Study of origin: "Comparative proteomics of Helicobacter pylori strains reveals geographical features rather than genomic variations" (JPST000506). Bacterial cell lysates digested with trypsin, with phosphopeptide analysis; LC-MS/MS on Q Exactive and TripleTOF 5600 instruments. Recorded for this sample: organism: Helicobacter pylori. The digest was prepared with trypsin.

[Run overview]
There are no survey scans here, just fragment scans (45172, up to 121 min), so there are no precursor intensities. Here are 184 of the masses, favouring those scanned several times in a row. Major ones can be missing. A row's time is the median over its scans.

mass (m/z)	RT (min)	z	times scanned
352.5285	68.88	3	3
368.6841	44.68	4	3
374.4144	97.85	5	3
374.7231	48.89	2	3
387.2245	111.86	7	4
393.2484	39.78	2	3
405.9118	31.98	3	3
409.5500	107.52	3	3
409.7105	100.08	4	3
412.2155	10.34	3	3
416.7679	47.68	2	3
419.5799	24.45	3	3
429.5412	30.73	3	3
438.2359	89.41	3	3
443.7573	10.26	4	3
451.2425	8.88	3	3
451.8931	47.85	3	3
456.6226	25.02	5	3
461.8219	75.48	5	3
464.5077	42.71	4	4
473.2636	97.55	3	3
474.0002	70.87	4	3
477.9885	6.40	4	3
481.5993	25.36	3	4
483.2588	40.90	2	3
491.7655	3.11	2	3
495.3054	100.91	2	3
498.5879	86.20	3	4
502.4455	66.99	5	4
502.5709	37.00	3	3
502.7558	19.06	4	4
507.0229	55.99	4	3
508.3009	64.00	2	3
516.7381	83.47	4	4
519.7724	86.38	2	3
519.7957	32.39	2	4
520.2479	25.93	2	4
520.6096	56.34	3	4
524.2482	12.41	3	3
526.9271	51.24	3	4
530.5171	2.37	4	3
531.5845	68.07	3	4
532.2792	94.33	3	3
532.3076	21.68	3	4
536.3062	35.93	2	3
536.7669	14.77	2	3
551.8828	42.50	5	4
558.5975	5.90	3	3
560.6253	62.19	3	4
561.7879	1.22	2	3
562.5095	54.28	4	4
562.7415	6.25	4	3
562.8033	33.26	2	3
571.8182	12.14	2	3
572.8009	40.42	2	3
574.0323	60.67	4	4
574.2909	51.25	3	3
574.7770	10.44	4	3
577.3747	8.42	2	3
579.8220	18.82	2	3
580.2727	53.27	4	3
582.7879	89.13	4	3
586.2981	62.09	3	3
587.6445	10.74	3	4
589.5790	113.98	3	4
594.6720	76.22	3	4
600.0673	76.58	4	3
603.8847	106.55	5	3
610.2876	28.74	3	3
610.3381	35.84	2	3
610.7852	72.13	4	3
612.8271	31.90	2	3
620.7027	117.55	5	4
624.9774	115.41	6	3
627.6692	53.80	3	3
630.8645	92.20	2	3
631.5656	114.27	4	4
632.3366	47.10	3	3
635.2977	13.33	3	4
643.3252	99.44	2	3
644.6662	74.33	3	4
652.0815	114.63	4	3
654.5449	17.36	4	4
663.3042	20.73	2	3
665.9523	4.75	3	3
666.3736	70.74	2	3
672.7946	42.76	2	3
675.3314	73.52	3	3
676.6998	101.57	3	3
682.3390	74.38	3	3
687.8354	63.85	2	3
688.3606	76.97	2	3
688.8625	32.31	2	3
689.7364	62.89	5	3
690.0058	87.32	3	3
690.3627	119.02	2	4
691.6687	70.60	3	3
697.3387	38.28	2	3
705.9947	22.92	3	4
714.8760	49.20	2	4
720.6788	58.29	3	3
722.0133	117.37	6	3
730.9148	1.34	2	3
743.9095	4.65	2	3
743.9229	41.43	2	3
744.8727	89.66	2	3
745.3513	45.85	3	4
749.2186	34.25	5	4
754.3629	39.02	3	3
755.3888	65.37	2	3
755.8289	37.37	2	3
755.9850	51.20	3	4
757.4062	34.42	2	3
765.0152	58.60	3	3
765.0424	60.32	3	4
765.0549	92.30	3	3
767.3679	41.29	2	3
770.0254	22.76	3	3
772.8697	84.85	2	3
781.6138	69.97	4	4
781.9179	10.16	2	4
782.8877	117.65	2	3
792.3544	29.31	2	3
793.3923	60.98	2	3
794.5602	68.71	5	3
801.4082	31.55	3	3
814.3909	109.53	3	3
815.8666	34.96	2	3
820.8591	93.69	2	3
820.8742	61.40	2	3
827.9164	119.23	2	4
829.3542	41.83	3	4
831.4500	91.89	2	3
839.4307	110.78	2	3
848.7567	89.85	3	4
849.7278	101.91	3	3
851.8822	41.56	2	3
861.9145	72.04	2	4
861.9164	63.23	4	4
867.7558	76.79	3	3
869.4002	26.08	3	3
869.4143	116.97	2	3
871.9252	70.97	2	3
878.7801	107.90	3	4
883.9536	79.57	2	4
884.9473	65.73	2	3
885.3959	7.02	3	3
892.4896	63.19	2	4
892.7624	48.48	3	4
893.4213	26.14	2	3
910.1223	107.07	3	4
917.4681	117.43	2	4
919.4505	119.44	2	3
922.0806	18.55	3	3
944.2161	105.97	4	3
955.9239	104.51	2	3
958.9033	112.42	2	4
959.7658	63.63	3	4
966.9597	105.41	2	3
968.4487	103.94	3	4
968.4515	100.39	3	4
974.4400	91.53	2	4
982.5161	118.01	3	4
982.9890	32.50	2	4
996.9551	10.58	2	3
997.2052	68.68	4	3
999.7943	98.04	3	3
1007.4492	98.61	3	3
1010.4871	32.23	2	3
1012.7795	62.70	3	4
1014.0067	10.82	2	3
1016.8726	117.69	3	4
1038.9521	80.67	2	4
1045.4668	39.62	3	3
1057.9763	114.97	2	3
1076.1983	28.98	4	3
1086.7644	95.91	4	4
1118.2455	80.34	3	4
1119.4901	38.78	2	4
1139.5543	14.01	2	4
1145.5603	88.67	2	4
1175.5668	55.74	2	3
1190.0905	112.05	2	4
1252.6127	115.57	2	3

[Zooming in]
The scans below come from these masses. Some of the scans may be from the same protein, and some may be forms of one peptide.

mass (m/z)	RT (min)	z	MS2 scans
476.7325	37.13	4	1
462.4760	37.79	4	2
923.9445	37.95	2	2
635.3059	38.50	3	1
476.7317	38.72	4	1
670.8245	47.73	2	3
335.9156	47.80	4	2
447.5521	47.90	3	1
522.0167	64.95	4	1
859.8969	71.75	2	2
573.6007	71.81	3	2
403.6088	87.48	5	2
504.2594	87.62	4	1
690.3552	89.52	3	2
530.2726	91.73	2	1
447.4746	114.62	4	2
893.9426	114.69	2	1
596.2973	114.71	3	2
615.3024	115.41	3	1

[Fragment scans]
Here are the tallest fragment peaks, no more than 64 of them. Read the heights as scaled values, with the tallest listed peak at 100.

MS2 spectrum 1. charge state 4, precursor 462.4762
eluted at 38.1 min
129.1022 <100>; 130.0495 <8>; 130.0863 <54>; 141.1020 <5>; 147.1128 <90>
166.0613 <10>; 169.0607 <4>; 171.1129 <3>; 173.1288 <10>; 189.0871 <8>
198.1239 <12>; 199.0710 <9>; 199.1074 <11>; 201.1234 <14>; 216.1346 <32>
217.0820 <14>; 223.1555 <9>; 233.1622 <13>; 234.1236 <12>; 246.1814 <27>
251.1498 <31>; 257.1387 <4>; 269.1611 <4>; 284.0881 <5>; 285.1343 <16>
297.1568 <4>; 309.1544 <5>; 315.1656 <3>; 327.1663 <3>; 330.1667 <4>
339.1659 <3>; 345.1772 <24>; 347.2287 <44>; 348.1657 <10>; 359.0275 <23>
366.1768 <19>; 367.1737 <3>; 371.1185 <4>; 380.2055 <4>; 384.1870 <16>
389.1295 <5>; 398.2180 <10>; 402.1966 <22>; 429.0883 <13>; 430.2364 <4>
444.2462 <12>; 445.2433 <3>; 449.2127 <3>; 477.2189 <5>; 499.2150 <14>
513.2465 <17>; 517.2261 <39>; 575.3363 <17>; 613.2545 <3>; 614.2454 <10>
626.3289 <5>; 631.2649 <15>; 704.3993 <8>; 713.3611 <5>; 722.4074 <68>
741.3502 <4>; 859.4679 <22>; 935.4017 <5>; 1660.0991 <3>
Assigned peaks:
y1-H2O 129.1022
y1-NH3 130.0863
y1 147.1128
internal TV-CO 173.1288
internal SE-CO 189.0871
b2-H2O 198.1239
internal SE-H2O 199.0710
b2-NH3 199.1074
internal TV 201.1234
b2 216.1346
internal SE 217.0820
internal LH-CO 223.1555
y2 246.1814
internal LH 251.1498
internal HF-CO 257.1387
internal HF 285.1343
b3-H2O 327.1663
internal LDT 330.1667
b3 345.1772
y3 347.2287
internal DLH 366.1768
b4-H2O 384.1870
internal SEGD 389.1295
internal LHF 398.2180
b4 402.1966
y7^2 430.2364
y4-H2O 444.2462
b5-H2O 499.2150
internal DLHF 513.2465
b5 517.2261
y5 575.3363
b6-H2O 613.2545
b6-NH3 614.2454
b6 631.2649
y6-H2O 704.3993
y6 722.4074
y7 859.4679
Best candidate: KSEGDNEDLHFLDTVK 0.99
Source protein: Fumarate reductase flavoprotein subunit (frdA, O06913)

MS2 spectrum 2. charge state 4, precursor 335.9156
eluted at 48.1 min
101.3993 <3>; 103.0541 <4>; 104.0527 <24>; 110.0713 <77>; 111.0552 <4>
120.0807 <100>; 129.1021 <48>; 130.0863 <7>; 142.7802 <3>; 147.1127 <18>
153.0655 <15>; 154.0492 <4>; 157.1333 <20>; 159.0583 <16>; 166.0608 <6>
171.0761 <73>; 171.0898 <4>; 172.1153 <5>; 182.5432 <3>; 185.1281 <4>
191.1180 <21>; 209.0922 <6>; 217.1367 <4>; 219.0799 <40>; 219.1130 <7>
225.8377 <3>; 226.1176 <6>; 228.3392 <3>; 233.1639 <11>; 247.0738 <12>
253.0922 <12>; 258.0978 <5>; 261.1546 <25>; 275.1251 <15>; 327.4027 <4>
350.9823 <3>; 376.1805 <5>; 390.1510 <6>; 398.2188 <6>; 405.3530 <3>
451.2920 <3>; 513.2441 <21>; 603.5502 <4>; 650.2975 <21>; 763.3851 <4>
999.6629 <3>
Assigned peaks:
imm. M 104.0527
imm. H 110.0713
imm. F 120.0807
y1-H2O 129.1021
y1-NH3 130.0863
y1 147.1127
internal LA-CO 157.1333
internal LA 185.1281
internal AF-CO 191.1180
a2 219.0799
internal AF 219.1130
b2 247.0738
internal HD 253.0922
y2 261.1546
internal HH 275.1251
y3 376.1805
internal HHD 390.1510
internal FIH 398.2188
y4 513.2441
y5 650.2975
y6 763.3851
Best candidate: DMLAFIHHDNK 0.90; alternatively DMLAFIHHNDK 0.10
The fragments do not clearly separate these candidates.
Source protein: Fumarate reductase flavoprotein subunit (frdA, O06913)

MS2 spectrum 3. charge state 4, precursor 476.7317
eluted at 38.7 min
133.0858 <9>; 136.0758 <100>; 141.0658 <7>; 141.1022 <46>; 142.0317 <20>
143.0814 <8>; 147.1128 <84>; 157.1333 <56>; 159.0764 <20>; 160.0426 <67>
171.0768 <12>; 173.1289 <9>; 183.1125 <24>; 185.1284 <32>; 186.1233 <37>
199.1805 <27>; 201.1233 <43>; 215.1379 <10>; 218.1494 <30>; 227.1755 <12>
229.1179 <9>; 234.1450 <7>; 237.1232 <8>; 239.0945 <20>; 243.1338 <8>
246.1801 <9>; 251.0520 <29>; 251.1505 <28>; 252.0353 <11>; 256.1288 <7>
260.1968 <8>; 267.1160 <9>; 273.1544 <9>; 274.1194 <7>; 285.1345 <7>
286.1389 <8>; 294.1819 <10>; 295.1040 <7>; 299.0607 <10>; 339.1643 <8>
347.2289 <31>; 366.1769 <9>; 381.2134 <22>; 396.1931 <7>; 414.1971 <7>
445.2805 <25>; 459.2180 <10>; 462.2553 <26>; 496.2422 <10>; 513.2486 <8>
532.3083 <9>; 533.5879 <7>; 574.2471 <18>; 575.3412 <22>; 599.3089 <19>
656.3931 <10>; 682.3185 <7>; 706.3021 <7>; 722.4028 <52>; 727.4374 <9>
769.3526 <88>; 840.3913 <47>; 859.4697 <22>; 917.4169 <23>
Against scan 1, this peptide measures about 57.02 Da heavier. Recurring here: that scan's y1, y2, y3, y5, y6 and y7. Moved by the same mass: scan 1's b2 to 273.1544, b4 to 459.2180, b5 to 574.2471.
Assigned peaks:
y1 147.1128
b1 186.1233
y2 246.1801
b2-NH3 256.1288
b2 273.1544
y3 347.2289
internal DLH 366.1769
b4 459.2180
y4 462.2553
internal DLHF 513.2486
b5 574.2471
y5 575.3412
y6 722.4028
y7 859.4697
Best candidate: [Carbamidomethyl]-KSEGDNEDLHFLDTVK 0.85; alternatively K[Carbamidomethyl]SEGDNEDLHFLDTVK 0.05
Too few site-determining ions to place the modification firmly.
Source protein: Fumarate reductase flavoprotein subunit (frdA, O06913)

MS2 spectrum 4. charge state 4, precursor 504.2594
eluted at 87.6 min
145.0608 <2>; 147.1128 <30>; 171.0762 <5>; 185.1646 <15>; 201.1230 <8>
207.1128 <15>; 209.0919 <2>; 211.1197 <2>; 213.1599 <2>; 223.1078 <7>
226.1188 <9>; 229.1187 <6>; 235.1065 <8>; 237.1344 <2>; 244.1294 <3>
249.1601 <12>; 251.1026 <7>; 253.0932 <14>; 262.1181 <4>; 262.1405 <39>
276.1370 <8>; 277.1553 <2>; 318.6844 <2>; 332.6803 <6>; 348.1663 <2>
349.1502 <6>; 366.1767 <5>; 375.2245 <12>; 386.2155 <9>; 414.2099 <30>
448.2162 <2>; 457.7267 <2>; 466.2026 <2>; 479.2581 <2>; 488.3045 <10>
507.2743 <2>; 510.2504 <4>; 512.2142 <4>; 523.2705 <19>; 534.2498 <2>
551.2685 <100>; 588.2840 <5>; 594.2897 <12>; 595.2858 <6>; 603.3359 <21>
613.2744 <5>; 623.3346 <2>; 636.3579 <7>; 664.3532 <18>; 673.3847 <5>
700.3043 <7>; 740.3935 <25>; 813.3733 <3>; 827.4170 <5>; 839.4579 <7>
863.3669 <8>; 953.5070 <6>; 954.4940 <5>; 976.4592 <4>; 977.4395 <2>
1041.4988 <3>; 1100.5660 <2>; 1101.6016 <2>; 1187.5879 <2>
Assigned peaks:
y1 147.1128
internal DL-CO 201.1230
internal SF-CO 207.1128
b2-NH3 211.1197
internal YS-CO 223.1078
internal DL 229.1187
internal SF 235.1065
internal VH 237.1344
y2-H2O 244.1294
internal LY-CO 249.1601
internal YS 251.1026
internal HD 253.0932
internal FN 262.1181
y2 262.1405
b5^2 276.1370
internal LY 277.1553
b6^2 332.6803
internal SFN 349.1502
internal HDL 366.1767
y3 375.2245
a4 386.2155
b4 414.2099
internal SFNV 448.2162
b8^2 457.7267
internal NVHD 466.2026
internal HDLL 479.2581
y4 488.3045
internal YSFN 512.2142
a5 523.2705
b5 551.2685
b10^2 588.2840
y5 603.3359
a6 636.3579
b6 664.3532
y6 740.3935
b7 827.4170
y7 839.4579
y8 953.5070
y9 1100.5660
Best candidate: ARGEHLYSFNVHDLLDK 0.99
Source protein: a variant or close relative of Fumarate reductase flavoprotein subunit (frdA, O06913)

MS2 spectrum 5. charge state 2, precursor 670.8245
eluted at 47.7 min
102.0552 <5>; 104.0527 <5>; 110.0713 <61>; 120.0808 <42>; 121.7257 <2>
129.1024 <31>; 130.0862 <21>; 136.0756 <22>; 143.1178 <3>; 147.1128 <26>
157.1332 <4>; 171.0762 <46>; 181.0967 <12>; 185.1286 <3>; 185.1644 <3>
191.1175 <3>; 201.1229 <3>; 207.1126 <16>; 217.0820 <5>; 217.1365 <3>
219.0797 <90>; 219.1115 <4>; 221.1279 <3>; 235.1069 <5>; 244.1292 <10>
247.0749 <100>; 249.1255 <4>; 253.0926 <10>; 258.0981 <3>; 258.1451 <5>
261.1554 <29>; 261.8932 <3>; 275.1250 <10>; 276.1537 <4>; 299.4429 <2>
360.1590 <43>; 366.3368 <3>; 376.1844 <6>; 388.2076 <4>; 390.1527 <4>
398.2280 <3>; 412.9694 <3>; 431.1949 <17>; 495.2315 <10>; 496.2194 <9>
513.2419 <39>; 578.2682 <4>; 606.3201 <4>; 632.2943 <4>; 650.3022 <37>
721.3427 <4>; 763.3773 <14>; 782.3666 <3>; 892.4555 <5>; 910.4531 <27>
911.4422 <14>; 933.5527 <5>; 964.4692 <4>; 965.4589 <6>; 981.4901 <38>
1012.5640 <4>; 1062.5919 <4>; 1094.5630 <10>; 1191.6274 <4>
The same neutral mass as scan 2, at another charge and at about the same time. Recurring here: that scan's b2, y1, y2, y3, y4, y5 and y6.
Assigned peaks:
imm. M 104.0527
imm. H 110.0713
imm. F 120.0808
y1-H2O 129.1024
y1-NH3 130.0862
y1 147.1128
internal LA-CO 157.1332
internal LA 185.1286
internal AF-CO 191.1175
a2 219.0797
internal AF 219.1115
y2-NH3 244.1292
b2 247.0749
internal HD 253.0926
y2 261.1554
internal HH 275.1250
b3 360.1590
y3 376.1844
internal IHH 388.2076
internal HHD 390.1527
b4 431.1949
y4-H2O 495.2315
y4-NH3 496.2194
y4 513.2419
b5 578.2682
y5-H2O 632.2943
y5 650.3022
y6 763.3773
y7 910.4531
y8-NH3 964.4692
b8 965.4589
y8 981.4901
y9 1094.5630
Best candidate: DMLAFIHHDNK 0.95
Source protein: Fumarate reductase flavoprotein subunit (frdA, O06913)

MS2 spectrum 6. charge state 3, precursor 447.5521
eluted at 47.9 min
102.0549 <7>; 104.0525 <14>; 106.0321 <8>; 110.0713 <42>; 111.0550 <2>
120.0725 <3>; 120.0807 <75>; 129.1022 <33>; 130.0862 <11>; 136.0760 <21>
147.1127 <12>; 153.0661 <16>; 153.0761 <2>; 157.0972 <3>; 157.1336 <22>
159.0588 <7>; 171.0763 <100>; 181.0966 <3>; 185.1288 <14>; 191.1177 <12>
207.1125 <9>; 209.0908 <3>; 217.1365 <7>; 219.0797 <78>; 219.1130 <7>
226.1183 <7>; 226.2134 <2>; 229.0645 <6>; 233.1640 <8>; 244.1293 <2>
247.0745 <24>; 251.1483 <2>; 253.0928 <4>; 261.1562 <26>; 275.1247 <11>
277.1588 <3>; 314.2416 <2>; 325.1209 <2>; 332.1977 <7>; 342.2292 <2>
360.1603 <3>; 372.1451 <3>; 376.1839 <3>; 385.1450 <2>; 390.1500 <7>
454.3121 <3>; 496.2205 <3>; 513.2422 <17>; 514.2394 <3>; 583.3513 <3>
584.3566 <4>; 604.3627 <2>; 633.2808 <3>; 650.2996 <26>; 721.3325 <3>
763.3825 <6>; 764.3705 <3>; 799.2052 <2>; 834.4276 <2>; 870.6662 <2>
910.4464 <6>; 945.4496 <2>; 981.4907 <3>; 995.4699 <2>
Same neutral mass as scan 5, in a different charge state and at about the same time. Shared peaks include scan 5's y1, y2, y3, y4, y5, y6, y7 and y8.
Assigned peaks:
imm. M 104.0525
imm. H 110.0713
imm. F 120.0807
y1-H2O 129.1022
y1-NH3 130.0862
y1 147.1127
internal LA-CO 157.1336
internal LA 185.1288
internal AF-CO 191.1177
a2 219.0797
internal AF 219.1130
b2-H2O 229.0645
y2-NH3 244.1293
b2 247.0745
internal IH 251.1483
internal HD 253.0928
y2 261.1562
internal HH 275.1247
internal LAF 332.1977
b3 360.1603
y3 376.1839
internal HHD 390.1500
y4-NH3 496.2205
y4 513.2422
y5-NH3 633.2808
y5 650.2996
y6 763.3825
y7 910.4464
y8 981.4907
Best candidate: DMLAFIHHDNK 0.95
Source protein: Fumarate reductase flavoprotein subunit (frdA, O06913)

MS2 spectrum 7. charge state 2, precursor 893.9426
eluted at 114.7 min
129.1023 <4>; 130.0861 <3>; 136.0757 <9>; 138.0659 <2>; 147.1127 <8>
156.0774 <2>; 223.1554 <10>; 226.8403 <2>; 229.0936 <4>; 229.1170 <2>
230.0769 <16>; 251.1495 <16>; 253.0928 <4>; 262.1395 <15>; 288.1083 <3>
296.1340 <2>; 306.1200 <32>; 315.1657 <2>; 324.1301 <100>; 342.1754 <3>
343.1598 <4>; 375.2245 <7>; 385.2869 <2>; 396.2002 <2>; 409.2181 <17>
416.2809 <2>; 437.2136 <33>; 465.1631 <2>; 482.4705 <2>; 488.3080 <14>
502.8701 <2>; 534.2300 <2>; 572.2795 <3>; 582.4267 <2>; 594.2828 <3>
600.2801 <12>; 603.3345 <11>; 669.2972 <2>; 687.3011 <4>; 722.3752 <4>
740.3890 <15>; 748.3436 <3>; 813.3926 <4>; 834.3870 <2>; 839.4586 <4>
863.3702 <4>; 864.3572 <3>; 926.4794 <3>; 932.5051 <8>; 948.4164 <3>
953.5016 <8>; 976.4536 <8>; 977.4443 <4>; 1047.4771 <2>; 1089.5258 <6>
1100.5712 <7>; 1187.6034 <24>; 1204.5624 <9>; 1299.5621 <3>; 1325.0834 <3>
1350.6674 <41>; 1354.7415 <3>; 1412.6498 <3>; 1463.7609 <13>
Against scan 4, the neutral mass is about 227.14 Da lighter. The peaks in common include that scan's y2, y3, y4, y5, y6, y7, y8 and y9. Moved by the same mass: that scan's b5 to 324.1301 (b3 here), b6 to 437.2136 (b4 here), b7 to 600.2801 (b5 here).
Assigned peaks:
y1-H2O 129.1023
y1-NH3 130.0861
imm. Y 136.0757
y1 147.1127
internal HL-CO 223.1554
internal DL 229.1170
internal HL 251.1495
internal HD 253.0928
y2 262.1395
a3 296.1340
b3-H2O 306.1200
b3 324.1301
y3 375.2245
a4 409.2181
b4 437.2136
y4 488.3080
a5 572.2795
b5 600.2801
y5 603.3345
b6-H2O 669.2972
b6 687.3011
y6-H2O 722.3752
y6 740.3890
b7 834.3870
y7 839.4586
b8 948.4164
y8 953.5016
b9 1047.4771
y9 1100.5712
y10 1187.6034
b11 1299.5621
y11 1350.6674
b12 1412.6498
y12 1463.7609
Best candidate: GEHLYSFNVHDLLDK 0.99
Source protein: a variant or close relative of Fumarate reductase flavoprotein subunit (frdA, O06913)

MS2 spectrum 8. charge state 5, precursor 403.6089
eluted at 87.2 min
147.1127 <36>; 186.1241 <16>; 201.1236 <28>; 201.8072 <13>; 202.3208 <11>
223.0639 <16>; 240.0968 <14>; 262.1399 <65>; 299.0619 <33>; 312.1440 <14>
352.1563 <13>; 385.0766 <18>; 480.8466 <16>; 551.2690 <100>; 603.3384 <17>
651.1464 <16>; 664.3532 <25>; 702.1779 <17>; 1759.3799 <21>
The same neutral mass as scan 4, at another charge and at about the same time. Recurring here: that scan's b5, b6, y1, y2 and y5.
Assigned peaks:
y1 147.1127
y2 262.1399
b5 551.2690
y5 603.3384
b6 664.3532
Best candidate: ARGEHLYSFNVHDLLDK 0.90
Source protein: a variant or close relative of Fumarate reductase flavoprotein subunit (frdA, O06913)

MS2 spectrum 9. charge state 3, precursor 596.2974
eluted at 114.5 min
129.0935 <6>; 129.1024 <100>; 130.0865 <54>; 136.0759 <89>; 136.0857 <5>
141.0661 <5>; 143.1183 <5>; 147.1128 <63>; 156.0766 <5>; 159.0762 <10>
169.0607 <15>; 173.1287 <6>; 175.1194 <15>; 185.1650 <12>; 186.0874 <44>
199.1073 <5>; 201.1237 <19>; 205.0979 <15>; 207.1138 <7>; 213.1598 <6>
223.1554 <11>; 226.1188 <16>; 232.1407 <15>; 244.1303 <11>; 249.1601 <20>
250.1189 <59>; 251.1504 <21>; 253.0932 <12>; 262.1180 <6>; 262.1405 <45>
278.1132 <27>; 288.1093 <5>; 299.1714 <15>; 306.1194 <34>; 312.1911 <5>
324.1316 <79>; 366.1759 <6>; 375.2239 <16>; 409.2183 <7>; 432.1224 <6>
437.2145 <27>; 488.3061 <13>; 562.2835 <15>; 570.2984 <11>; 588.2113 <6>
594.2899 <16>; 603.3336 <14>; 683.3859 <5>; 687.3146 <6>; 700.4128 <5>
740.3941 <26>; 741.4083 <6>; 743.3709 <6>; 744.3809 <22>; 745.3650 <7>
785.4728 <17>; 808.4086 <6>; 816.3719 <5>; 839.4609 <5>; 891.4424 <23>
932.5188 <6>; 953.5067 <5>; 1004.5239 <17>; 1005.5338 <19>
The same neutral mass as scan 7, at another charge and at about the same time. The peaks in common include scan 7's y1, y2, y3, y4, y5, y6, y7 and y8.
Assigned peaks:
y1-H2O 129.1024
y1-NH3 130.0865
imm. Y 136.0759
y1 147.1128
a2 159.0762
b2-H2O 169.0607
internal HL-CO 223.1554
y2-H2O 244.1303
internal HL 251.1504
internal HD 253.0932
internal FN 262.1180
y2 262.1405
b3-H2O 306.1194
b3 324.1316
internal HDL 366.1759
y3 375.2239
a4 409.2183
b4 437.2145
y4 488.3061
y5 603.3336
b6 687.3146
y6 740.3941
b7-H2O 816.3719
y7 839.4609
y8 953.5067
Best candidate: GEHLYSFNVHDLLDK 0.99
Source protein: a variant or close relative of Fumarate reductase flavoprotein subunit (frdA, O06913)

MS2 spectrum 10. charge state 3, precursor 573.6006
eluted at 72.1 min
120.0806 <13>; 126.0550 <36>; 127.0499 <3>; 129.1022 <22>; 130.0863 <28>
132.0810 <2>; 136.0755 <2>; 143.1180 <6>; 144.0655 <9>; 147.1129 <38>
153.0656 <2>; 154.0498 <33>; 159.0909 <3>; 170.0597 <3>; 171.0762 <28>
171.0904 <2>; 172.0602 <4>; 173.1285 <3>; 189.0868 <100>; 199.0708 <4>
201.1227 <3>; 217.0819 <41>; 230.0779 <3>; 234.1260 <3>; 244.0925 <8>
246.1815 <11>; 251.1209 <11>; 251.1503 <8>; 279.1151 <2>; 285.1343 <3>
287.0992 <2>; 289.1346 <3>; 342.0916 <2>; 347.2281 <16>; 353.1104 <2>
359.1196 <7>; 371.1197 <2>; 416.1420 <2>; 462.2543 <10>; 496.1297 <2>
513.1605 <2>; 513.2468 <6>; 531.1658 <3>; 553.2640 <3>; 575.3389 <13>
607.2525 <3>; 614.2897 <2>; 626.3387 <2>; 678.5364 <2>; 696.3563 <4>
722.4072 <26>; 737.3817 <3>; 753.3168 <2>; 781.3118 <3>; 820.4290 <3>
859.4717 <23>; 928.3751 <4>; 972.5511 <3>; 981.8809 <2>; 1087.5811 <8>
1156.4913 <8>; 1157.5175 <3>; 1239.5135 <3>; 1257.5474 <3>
Relative to scan 1, the neutral mass is about 128.10 Da lighter. Recurring here: scan 1's y1, y2, y3, y5, y6 and y7. Moved by the same mass: scan 1's b3 to 217.0819 (b2 here).
Assigned peaks:
imm. F 120.0806
y1-H2O 129.1022
y1-NH3 130.0863
y1 147.1129
internal TV-CO 173.1285
a2 189.0868
b2-H2O 199.0708
internal TV 201.1227
b2 217.0819
internal DN 230.0779
internal NE 244.0925
y2 246.1815
internal LH 251.1503
internal HF 285.1343
internal GDN 287.0992
y3 347.2281
internal DNE 359.1196
b4-H2O 371.1197
internal EGDN 416.1420
y4 462.2543
internal DLHF 513.2468
y5 575.3389
y6 722.4072
y7 859.4717
y8 972.5511
y9 1087.5811
b11-H2O 1239.5135
b11 1257.5474
Best candidate: SEGDNEDLHFLDTVK 0.99
Source protein: Fumarate reductase flavoprotein subunit (frdA, O06913)

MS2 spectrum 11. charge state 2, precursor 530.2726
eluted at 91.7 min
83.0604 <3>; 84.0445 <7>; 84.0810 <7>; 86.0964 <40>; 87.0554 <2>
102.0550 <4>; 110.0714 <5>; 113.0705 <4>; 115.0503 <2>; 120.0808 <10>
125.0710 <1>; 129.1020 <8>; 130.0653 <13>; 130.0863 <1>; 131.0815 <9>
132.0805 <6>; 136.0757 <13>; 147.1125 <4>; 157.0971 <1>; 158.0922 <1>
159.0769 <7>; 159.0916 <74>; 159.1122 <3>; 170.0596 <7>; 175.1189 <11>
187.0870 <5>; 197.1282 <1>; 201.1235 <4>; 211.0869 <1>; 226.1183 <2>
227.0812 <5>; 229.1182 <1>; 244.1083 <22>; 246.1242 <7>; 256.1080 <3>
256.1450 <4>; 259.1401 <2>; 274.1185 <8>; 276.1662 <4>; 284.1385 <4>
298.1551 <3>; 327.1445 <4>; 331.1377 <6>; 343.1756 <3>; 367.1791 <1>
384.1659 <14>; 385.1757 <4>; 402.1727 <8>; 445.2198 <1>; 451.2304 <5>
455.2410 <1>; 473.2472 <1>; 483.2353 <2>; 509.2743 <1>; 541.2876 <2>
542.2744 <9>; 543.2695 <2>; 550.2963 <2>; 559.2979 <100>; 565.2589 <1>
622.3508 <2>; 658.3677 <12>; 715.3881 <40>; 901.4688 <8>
Assigned peaks:
internal GV-CO 129.1020
a2 131.0815
internal GV 157.0971
y1-NH3 158.0922
b2 159.0769
imm. W 159.0916
y1 175.1189
internal VP 197.1282
internal WG 244.1083
internal SW-CO 246.1242
internal SW-H2O 256.1080
internal PW-CO 256.1450
y2-NH3 259.1401
internal SW 274.1185
y2 276.1662
internal PW 284.1385
b3-H2O 327.1445
internal SWG 331.1377
internal WGV 343.1756
b4-H2O 384.1659
b4 402.1727
y3-NH3 445.2198
b5-H2O 483.2353
y4-H2O 541.2876
y4-NH3 542.2744
y4 559.2979
y5 658.3677
y6 715.3881
y7 901.4688
Best candidate: ASWGVPWTR 0.99
Source protein: Fumarate reductase flavoprotein subunit (frdA, O06913)

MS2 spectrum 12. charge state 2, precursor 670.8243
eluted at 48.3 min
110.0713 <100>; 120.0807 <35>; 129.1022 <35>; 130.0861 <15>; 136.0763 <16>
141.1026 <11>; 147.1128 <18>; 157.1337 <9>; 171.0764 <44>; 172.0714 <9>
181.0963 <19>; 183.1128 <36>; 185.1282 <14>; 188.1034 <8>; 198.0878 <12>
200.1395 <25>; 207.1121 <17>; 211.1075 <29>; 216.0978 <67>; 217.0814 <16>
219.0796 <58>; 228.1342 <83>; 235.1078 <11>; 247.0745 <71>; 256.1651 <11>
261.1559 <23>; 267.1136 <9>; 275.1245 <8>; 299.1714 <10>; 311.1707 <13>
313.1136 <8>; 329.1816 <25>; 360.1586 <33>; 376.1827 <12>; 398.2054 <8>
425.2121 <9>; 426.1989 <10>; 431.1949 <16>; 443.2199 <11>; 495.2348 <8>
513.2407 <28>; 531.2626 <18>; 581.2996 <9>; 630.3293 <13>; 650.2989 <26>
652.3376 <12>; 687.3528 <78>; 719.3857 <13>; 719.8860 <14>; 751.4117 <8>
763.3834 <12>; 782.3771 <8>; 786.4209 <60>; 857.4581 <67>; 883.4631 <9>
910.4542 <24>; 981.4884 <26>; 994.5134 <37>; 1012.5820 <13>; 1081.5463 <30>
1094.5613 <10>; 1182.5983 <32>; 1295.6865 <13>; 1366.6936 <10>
The same precursor as scan 5. Shared peaks include scan 5's y1, y2, y3, y4, y5, y6, y7 and y8.
Assigned peaks:
imm. H 110.0713
imm. F 120.0807
y1-H2O 129.1022
y1-NH3 130.0861
y1 147.1128
a2 219.0796
b2 247.0745
y2 261.1559
b3 360.1586
y3 376.1827
b4 431.1949
y4-H2O 495.2348
y4 513.2407
y5 650.2989
y6 763.3834
y7 910.4542
y8 981.4884
Best candidate: DMLAFIHHDNK 0.95; alternatively DMLAFIHHNDK 0.05
The fragments do not clearly separate these candidates.
Source protein: Fumarate reductase flavoprotein subunit (frdA, O06913)

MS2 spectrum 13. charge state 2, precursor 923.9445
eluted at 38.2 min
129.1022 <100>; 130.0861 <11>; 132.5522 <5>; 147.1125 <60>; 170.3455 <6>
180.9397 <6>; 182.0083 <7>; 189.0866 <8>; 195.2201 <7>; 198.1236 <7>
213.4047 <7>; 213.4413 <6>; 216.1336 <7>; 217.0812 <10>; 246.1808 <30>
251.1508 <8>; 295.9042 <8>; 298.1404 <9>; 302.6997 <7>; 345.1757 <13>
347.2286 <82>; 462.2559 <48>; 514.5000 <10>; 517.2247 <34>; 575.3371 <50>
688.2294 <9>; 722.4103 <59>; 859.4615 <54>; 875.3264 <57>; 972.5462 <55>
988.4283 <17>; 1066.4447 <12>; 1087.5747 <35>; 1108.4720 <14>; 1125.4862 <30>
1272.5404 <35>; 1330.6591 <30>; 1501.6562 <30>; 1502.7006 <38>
Same neutral mass as scan 1, at another charge and at about the same time. The peaks in common include scan 1's b3, b5, y1, y2, y3, y5, y6 and y7.
Assigned peaks:
y1-H2O 129.1022
y1-NH3 130.0861
y1 147.1125
internal SE-CO 189.0866
b2-H2O 198.1236
b2 216.1336
internal SE 217.0812
y2 246.1808
internal LH 251.1508
b3 345.1757
y3 347.2286
y4 462.2559
b5 517.2247
y5 575.3371
y6 722.4103
y7 859.4615
b8 875.3264
y8 972.5462
b9 988.4283
y9 1087.5747
b10 1125.4862
b11 1272.5404
y11 1330.6591
y13 1502.7006
Best candidate: KSEGDNEDLHFLDTVK 0.99
Source protein: Fumarate reductase flavoprotein subunit (frdA, O06913)

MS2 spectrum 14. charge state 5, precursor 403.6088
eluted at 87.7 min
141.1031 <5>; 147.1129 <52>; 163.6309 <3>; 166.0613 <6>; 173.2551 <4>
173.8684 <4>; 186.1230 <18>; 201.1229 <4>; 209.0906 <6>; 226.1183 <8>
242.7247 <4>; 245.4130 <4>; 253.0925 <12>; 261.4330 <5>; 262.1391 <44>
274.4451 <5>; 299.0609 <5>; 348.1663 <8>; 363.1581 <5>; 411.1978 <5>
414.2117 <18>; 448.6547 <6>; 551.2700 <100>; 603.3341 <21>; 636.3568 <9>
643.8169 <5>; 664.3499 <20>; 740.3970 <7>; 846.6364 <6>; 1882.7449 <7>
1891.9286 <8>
Same precursor as scan 8. Shared peaks include that scan's b5, b6, y1, y2 and y5.
Assigned peaks:
y1 147.1129
internal HD 253.0925
y2 262.1391
b4 414.2117
b5 551.2700
y5 603.3341
a6 636.3568
b6 664.3499
y6 740.3970
Best candidate: ARGEHLYSFNVHDLLDK 0.90
Source protein: a variant or close relative of Fumarate reductase flavoprotein subunit (frdA, O06913)

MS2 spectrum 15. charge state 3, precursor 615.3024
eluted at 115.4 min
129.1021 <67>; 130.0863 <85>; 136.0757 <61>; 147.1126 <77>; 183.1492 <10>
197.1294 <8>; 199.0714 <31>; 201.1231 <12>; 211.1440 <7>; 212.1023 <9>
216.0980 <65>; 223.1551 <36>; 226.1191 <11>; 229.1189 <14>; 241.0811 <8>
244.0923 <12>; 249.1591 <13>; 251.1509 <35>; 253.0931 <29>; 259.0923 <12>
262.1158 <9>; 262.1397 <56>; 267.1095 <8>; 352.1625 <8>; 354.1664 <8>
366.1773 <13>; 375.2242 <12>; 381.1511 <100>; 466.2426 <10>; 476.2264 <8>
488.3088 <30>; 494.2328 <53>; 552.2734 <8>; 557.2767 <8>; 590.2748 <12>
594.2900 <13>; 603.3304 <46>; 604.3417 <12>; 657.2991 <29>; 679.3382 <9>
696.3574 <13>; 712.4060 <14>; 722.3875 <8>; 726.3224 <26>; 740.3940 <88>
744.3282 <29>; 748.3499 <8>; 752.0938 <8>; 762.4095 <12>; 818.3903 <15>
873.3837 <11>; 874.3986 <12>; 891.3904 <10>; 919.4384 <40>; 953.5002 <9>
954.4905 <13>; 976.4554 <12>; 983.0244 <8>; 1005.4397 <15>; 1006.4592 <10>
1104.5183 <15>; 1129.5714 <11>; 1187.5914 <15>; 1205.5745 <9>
Against scan 7, the neutral mass is about 57.01 Da heavier. Recurring here: that scan's y1, y2, y3, y4, y5, y6, y8 and y10. Moved by the same mass: that scan's b3 to 381.1511, b4 to 494.2328, b5 to 657.2991, b6 to 744.3282, b7 to 891.3904.
Assigned peaks:
y1-H2O 129.1021
y1-NH3 130.0863
imm. Y 136.0757
y1 147.1126
internal DL-CO 201.1231
a2 216.0980
internal HL-CO 223.1551
internal DL 229.1189
b2 244.0923
internal HL 251.1509
internal HD 253.0931
internal FN 262.1158
y2 262.1397
internal EH 267.1095
internal VHD 352.1625
internal HDL 366.1773
y3 375.2242
b3 381.1511
a4 466.2426
b4-H2O 476.2264
y4 488.3088
b4 494.2328
y5 603.3304
b5 657.2991
y6-H2O 722.3875
b6-H2O 726.3224
y6 740.3940
b6 744.3282
b7-H2O 873.3837
b7 891.3904
y8 953.5002
b8 1005.4397
b9 1104.5183
y10 1187.5914
Best candidate: [Carbamidomethyl]-GEHLYSFNVHDLLDK 0.65; alternatively GE[Carbamidomethyl]HLYSFNVHDLLDK 0.05; alternatively something else 0.30
Too few site-determining ions to place the modification firmly.
Source protein: a variant or close relative of Fumarate reductase flavoprotein subunit (frdA, O06913), if the peptide is right

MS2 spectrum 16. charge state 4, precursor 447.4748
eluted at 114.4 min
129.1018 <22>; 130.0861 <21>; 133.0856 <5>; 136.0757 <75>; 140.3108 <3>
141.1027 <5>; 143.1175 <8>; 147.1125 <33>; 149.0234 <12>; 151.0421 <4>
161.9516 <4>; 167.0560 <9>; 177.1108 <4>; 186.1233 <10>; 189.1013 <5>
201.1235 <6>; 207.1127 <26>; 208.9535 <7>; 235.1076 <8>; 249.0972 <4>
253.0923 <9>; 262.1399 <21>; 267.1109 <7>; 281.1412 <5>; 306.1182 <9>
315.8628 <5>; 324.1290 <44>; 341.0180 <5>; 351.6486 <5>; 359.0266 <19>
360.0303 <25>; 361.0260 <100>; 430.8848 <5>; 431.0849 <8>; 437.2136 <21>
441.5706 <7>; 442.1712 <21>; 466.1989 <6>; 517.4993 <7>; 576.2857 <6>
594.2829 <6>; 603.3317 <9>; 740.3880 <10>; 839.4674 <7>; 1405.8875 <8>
Same neutral mass as scan 9, in a different charge state and at about the same time. Shared peaks include that scan's b3, b4, y1, y2, y5, y6 and y7.
Assigned peaks:
y1-H2O 129.1018
y1-NH3 130.0861
imm. Y 136.0757
y1 147.1125
y2 262.1399
b3-H2O 306.1182
b3 324.1290
b4 437.2136
b8-NH3^2 466.1989
y5 603.3317
y6 740.3880
y7 839.4674
Best candidate: GEHLYSFNVHDLLDK 0.99
Source protein: a variant or close relative of Fumarate reductase flavoprotein subunit (frdA, O06913)

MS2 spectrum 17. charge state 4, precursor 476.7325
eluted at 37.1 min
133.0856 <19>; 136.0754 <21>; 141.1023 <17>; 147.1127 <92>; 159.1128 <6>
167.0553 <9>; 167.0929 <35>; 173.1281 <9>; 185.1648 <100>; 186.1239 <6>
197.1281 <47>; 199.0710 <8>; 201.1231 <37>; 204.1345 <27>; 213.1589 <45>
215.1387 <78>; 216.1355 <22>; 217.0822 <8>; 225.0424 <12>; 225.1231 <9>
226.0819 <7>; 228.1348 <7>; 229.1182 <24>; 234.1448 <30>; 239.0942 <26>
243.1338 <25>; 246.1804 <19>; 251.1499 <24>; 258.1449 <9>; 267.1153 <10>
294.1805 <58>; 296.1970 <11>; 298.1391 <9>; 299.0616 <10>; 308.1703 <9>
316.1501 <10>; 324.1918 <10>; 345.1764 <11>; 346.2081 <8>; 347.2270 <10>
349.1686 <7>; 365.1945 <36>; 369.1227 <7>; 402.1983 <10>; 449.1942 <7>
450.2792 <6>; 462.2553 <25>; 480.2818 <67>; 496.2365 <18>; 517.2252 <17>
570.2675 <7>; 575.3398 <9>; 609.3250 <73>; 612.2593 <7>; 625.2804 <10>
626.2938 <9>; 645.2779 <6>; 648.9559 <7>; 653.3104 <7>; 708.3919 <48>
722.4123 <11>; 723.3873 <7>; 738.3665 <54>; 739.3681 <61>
Assigned peaks: no assignments
Best candidate: no reliable match

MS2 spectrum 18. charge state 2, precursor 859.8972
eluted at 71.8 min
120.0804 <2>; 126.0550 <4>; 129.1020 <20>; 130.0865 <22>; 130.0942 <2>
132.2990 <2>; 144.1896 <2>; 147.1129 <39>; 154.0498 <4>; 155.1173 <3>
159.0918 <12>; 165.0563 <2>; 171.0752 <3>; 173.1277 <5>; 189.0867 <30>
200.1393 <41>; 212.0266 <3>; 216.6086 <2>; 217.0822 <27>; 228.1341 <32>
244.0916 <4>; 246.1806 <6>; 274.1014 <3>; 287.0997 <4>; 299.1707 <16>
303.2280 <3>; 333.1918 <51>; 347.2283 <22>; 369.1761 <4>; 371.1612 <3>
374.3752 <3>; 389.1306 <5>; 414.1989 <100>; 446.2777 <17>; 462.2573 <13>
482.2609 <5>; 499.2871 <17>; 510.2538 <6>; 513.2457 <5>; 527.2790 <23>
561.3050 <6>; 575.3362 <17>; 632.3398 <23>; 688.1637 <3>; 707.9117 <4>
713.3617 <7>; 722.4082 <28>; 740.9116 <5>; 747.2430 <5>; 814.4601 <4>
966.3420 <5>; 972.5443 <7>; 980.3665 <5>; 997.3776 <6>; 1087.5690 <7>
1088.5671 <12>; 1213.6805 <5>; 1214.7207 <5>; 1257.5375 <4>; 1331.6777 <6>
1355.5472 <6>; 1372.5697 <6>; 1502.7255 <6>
The same neutral mass as scan 10, at another charge and at about the same time. Recurring here: scan 10's y1, y2, y3, y4, y5, y6, y8 and y9.
Assigned peaks:
imm. F 120.0804
y1-H2O 129.1020
y1-NH3 130.0865
y1 147.1129
a2 189.0867
b2 217.0822
y2 246.1806
b3 274.1014
internal GDN 287.0997
y3 347.2283
b4 389.1306
y4 462.2573
internal DLHF 513.2457
y5 575.3362
y6 722.4082
b7 747.2430
y8 972.5443
b9-NH3 980.3665
b9 997.3776
y9 1087.5690
b11 1257.5375
b12-NH3 1355.5472
b12 1372.5697
y13 1502.7255
Best candidate: SEGDNEDLHFLDTVK 0.99
Source protein: Fumarate reductase flavoprotein subunit (frdA, O06913)

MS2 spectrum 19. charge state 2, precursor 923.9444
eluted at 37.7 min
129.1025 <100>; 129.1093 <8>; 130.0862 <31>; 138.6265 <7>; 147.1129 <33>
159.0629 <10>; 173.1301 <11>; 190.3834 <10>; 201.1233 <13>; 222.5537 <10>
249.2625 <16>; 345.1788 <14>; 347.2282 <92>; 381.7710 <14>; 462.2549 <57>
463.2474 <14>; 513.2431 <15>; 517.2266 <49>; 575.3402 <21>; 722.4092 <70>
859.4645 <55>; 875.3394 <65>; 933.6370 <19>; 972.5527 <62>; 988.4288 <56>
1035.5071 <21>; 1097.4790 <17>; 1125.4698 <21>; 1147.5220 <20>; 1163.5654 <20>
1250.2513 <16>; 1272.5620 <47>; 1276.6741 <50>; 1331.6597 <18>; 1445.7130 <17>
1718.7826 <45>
Same precursor as scan 13. Recurring here: that scan's b11, y1, y3, y4, y5, y6, y7 and y8.
Assigned peaks:
y1-H2O 129.1025
y1-NH3 130.0862
y1 147.1129
internal TV-CO 173.1301
internal TV 201.1233
b3 345.1788
y3 347.2282
y4 462.2549
internal DLHF 513.2431
b5 517.2266
y5 575.3402
y6 722.4092
y7 859.4645
b8 875.3394
y8 972.5527
b9 988.4288
b10 1125.4698
b11 1272.5620
y12 1445.7130
y15 1718.7826
Best candidate: KSEGDNEDLHFLDTVK 0.99
Source protein: Fumarate reductase flavoprotein subunit (frdA, O06913)

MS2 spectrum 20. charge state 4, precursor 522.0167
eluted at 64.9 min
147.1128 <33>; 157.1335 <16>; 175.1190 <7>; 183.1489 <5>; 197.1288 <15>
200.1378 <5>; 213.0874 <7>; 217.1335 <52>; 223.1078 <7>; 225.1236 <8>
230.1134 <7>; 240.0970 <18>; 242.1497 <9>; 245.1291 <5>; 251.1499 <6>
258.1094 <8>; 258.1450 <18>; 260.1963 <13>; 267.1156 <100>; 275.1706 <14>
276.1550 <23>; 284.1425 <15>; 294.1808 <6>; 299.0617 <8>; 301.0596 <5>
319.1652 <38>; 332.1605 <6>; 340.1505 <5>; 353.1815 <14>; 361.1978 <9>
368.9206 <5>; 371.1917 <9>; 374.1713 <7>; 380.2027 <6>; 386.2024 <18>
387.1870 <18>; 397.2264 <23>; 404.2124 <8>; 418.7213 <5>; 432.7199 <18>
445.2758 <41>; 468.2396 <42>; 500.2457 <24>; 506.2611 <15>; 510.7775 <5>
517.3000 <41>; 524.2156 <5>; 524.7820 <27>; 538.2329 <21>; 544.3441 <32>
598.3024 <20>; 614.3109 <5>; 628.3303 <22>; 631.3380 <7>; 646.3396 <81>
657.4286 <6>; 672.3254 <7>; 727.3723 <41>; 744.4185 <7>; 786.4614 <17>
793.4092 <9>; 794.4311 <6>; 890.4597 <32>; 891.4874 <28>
Assigned peaks:
y1 147.1128
internal PF-CO 217.1335
internal QE-CO 230.1134
internal QE-H2O 240.0970
internal LQ 242.1497
internal PF 245.1291
internal QE 258.1094
y2-H2O 258.1450
y2 276.1550
internal ELQ-H2O 353.1815
internal ELQ 371.1917
internal PFE 374.1713
y3-H2O 386.2024
y3-NH3 387.1870
y3 404.2124
b7^2 432.7199
b8^2 468.2396
b4 500.2457
y4 517.3000
b9^2 524.7820
b10^2 598.3024
y5-H2O 628.3303
y5 646.3396
b6 727.3723
y6 793.4092
y7 890.4597
Best candidate: DRVEVQHALM[Oxidation]PFELQEK 0.99
Source protein: a variant or close relative of Fumarate reductase flavoprotein subunit (frdA, O06913)

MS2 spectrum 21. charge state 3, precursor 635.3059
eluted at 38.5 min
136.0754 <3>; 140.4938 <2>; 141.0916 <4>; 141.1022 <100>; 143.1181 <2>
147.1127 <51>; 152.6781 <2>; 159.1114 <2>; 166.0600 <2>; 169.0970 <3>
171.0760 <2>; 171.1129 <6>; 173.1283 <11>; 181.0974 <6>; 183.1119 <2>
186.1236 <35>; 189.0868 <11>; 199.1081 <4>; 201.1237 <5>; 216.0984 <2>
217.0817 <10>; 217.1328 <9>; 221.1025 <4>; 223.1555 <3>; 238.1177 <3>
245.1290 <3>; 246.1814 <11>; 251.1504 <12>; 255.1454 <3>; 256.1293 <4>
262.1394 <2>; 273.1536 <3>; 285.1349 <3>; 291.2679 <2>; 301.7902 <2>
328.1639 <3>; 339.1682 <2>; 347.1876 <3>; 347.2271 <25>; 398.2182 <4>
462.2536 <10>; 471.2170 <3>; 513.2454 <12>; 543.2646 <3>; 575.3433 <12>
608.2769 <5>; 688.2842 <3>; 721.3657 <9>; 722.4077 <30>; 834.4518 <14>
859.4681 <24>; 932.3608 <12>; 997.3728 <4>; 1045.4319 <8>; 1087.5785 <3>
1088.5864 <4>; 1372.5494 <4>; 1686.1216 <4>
The same neutral mass as scan 3, at another charge and at about the same time. The peaks in common include that scan's b2, y1, y2, y3, y4, y5, y6 and y7.
Assigned peaks:
y1 147.1127
internal TV-CO 173.1283
internal TV-H2O 183.1119
b1 186.1236
internal SE-CO 189.0868
internal TV 201.1237
internal SE 217.0817
internal LH-CO 223.1555
y2 246.1814
internal LH 251.1504
b2-H2O 255.1454
b2-NH3 256.1293
b2 273.1536
internal HF 285.1349
y3 347.2271
internal LHF 398.2182
y4 462.2536
internal DLHF 513.2454
y5 575.3433
b6 688.2842
y6 722.4077
y7 859.4681
b8 932.3608
b9 1045.4319
y9 1087.5785
y9 isotope 1088.5864
Best candidate: [Carbamidomethyl]-KSEGDNEDLHFLDTVK 0.80; alternatively K[Carbamidomethyl]SEGDNEDLHFLDTVK 0.10
Too few site-determining ions to place the modification firmly.
Source protein: Fumarate reductase flavoprotein subunit (frdA, O06913)

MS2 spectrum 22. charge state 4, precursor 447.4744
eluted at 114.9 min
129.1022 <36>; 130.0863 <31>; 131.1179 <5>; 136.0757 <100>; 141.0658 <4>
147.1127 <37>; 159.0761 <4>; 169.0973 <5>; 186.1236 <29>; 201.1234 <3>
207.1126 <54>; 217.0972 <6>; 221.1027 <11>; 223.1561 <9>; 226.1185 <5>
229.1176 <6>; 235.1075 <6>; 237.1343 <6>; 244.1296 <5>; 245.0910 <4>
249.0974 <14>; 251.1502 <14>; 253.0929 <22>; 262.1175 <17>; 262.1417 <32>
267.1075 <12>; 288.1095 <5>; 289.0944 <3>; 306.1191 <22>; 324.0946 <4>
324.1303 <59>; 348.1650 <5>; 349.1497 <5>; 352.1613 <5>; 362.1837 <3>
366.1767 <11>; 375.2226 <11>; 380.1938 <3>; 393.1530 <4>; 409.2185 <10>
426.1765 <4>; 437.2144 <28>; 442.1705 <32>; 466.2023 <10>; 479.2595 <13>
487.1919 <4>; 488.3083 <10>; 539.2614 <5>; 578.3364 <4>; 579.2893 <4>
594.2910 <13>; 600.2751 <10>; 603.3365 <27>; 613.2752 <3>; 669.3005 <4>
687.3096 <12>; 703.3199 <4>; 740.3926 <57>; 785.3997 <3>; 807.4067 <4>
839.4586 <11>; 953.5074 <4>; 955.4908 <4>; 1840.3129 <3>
The same precursor as scan 16. Shared peaks include that scan's b3, b4, y1, y2, y5, y6 and y7.
Assigned peaks:
y1-H2O 129.1022
y1-NH3 130.0863
imm. Y 136.0757
y1 147.1127
a2 159.0761
internal DL-CO 201.1234
internal SF-CO 207.1126
internal SF-H2O 217.0972
internal HL-CO 223.1561
internal DL 229.1176
internal SF 235.1075
internal VH 237.1343
y2-H2O 244.1296
internal EH-H2O 249.0974
internal HL 251.1502
internal HD 253.0929
internal FN 262.1175
y2 262.1417
internal EH 267.1075
b3-H2O 306.1191
b3 324.1303
internal SFN 349.1497
internal VHD 352.1613
y6-NH3^2 362.1837
internal HDL 366.1767
y3 375.2226
internal EHL 380.1938
a4 409.2185
b4 437.2144
b8-NH3^2 466.2023
internal HDLL 479.2595
y4 488.3083
b5 600.2751
y5 603.3365
b6-H2O 669.3005
b6 687.3096
y6 740.3926
y7 839.4586
y8 953.5074
Best candidate: GEHLYSFNVHDLLDK 0.99
Source protein: a variant or close relative of Fumarate reductase flavoprotein subunit (frdA, O06913)

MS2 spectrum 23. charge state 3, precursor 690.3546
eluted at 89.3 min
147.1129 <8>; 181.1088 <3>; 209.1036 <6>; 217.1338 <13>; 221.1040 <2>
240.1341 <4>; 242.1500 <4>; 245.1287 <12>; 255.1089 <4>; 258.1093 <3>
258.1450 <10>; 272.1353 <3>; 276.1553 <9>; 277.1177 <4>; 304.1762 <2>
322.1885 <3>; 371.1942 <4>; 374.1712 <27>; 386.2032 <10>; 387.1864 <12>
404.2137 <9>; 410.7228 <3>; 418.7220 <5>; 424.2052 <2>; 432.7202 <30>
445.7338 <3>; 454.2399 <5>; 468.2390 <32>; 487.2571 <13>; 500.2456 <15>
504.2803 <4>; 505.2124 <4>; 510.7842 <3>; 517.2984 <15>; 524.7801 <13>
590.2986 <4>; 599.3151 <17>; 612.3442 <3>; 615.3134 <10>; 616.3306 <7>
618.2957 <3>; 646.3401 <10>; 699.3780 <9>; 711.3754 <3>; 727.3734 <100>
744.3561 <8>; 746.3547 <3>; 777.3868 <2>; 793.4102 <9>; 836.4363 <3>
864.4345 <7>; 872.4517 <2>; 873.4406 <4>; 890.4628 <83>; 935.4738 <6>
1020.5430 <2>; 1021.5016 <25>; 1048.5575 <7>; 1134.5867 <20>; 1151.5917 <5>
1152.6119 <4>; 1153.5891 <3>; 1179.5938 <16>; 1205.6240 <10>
Relative to scan 20, the neutral mass is about 16.00 Da lighter. Shared peaks include that scan's b9^2, y1, y2, y3, y4, y5, y6 and y7. Moved by the same mass, divided by the ion's charge: that scan's b10^2 to 590.2986.
Assigned peaks:
y1 147.1129
internal HA-CO 181.1088
internal HA 209.1036
internal PF-CO 217.1338
internal LQ 242.1500
internal PF 245.1287
b2-NH3 255.1089
internal QE 258.1093
y2-H2O 258.1450
b2 272.1353
y2 276.1553
internal FE 277.1177
internal HAL 322.1885
internal ELQ 371.1942
internal PFE 374.1712
y3-H2O 386.2032
y3-NH3 387.1864
y3 404.2137
b7-NH3^2 424.2052
b7^2 432.7202
y7^2 445.7338
b8^2 468.2390
internal PFEL 487.2571
b4 500.2456
internal MPFE 505.2124
y4 517.2984
b9^2 524.7801
b10^2 590.2986
b5 599.3151
internal PFELQ 615.3134
y5 646.3401
a6 699.3780
b6 727.3734
internal PFELQE 744.3561
y6 793.4102
a7 836.4363
b7 864.4345
y7-H2O 872.4517
y7-NH3 873.4406
y7 890.4628
b8 935.4738
y8 1021.5016
b9 1048.5575
y9 1134.5867
a10 1151.5917
b10 1179.5938
y10 1205.6240
Best candidate: DRVEVQHALMPFELQEK 0.99
Source protein: a variant or close relative of Fumarate reductase flavoprotein subunit (frdA, O06913)

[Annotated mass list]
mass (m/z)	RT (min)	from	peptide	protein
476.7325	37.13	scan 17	no label	-
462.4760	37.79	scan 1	KSEGDNEDLHFLDTVK	frdA
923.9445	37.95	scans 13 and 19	KSEGDNEDLHFLDTVK	frdA
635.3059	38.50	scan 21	[Carbamidomethyl]-KSEGDNEDLHFLDTVK (site uncertain)	frdA
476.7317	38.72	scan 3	[Carbamidomethyl]-KSEGDNEDLHFLDTVK (site uncertain)	frdA
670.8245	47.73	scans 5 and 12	DMLAFIHHDNK	frdA
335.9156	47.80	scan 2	DMLAFIHHDNK	frdA
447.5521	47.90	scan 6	DMLAFIHHDNK	frdA
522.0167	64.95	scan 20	DRVEVQHALM[Oxidation]PFELQEK	a variant or close relative of frdA
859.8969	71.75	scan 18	SEGDNEDLHFLDTVK	frdA
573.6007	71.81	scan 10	SEGDNEDLHFLDTVK	frdA
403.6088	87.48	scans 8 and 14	ARGEHLYSFNVHDLLDK	a variant or close relative of frdA
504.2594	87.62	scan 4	ARGEHLYSFNVHDLLDK	a variant or close relative of frdA
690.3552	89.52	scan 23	DRVEVQHALMPFELQEK	a variant or close relative of frdA
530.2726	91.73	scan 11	ASWGVPWTR	frdA
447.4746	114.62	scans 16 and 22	GEHLYSFNVHDLLDK	a variant or close relative of frdA
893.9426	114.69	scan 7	GEHLYSFNVHDLLDK	a variant or close relative of frdA
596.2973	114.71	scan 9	GEHLYSFNVHDLLDK	a variant or close relative of frdA
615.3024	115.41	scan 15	[Carbamidomethyl]-GEHLYSFNVHDLLDK (uncertain)	a variant or close relative of frdA, if the peptide is right

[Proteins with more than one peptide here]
- Scans 1, 2, 3, 4, 5, 6, 7, 8, 9, 10, 11, 12, 13, 14, 16, 18, 19, 20, 21, 22 and 23: 7 peptides of Fumarate reductase flavoprotein subunit (frdA, O06913) or of its close relatives. Scan 15 may belong here too.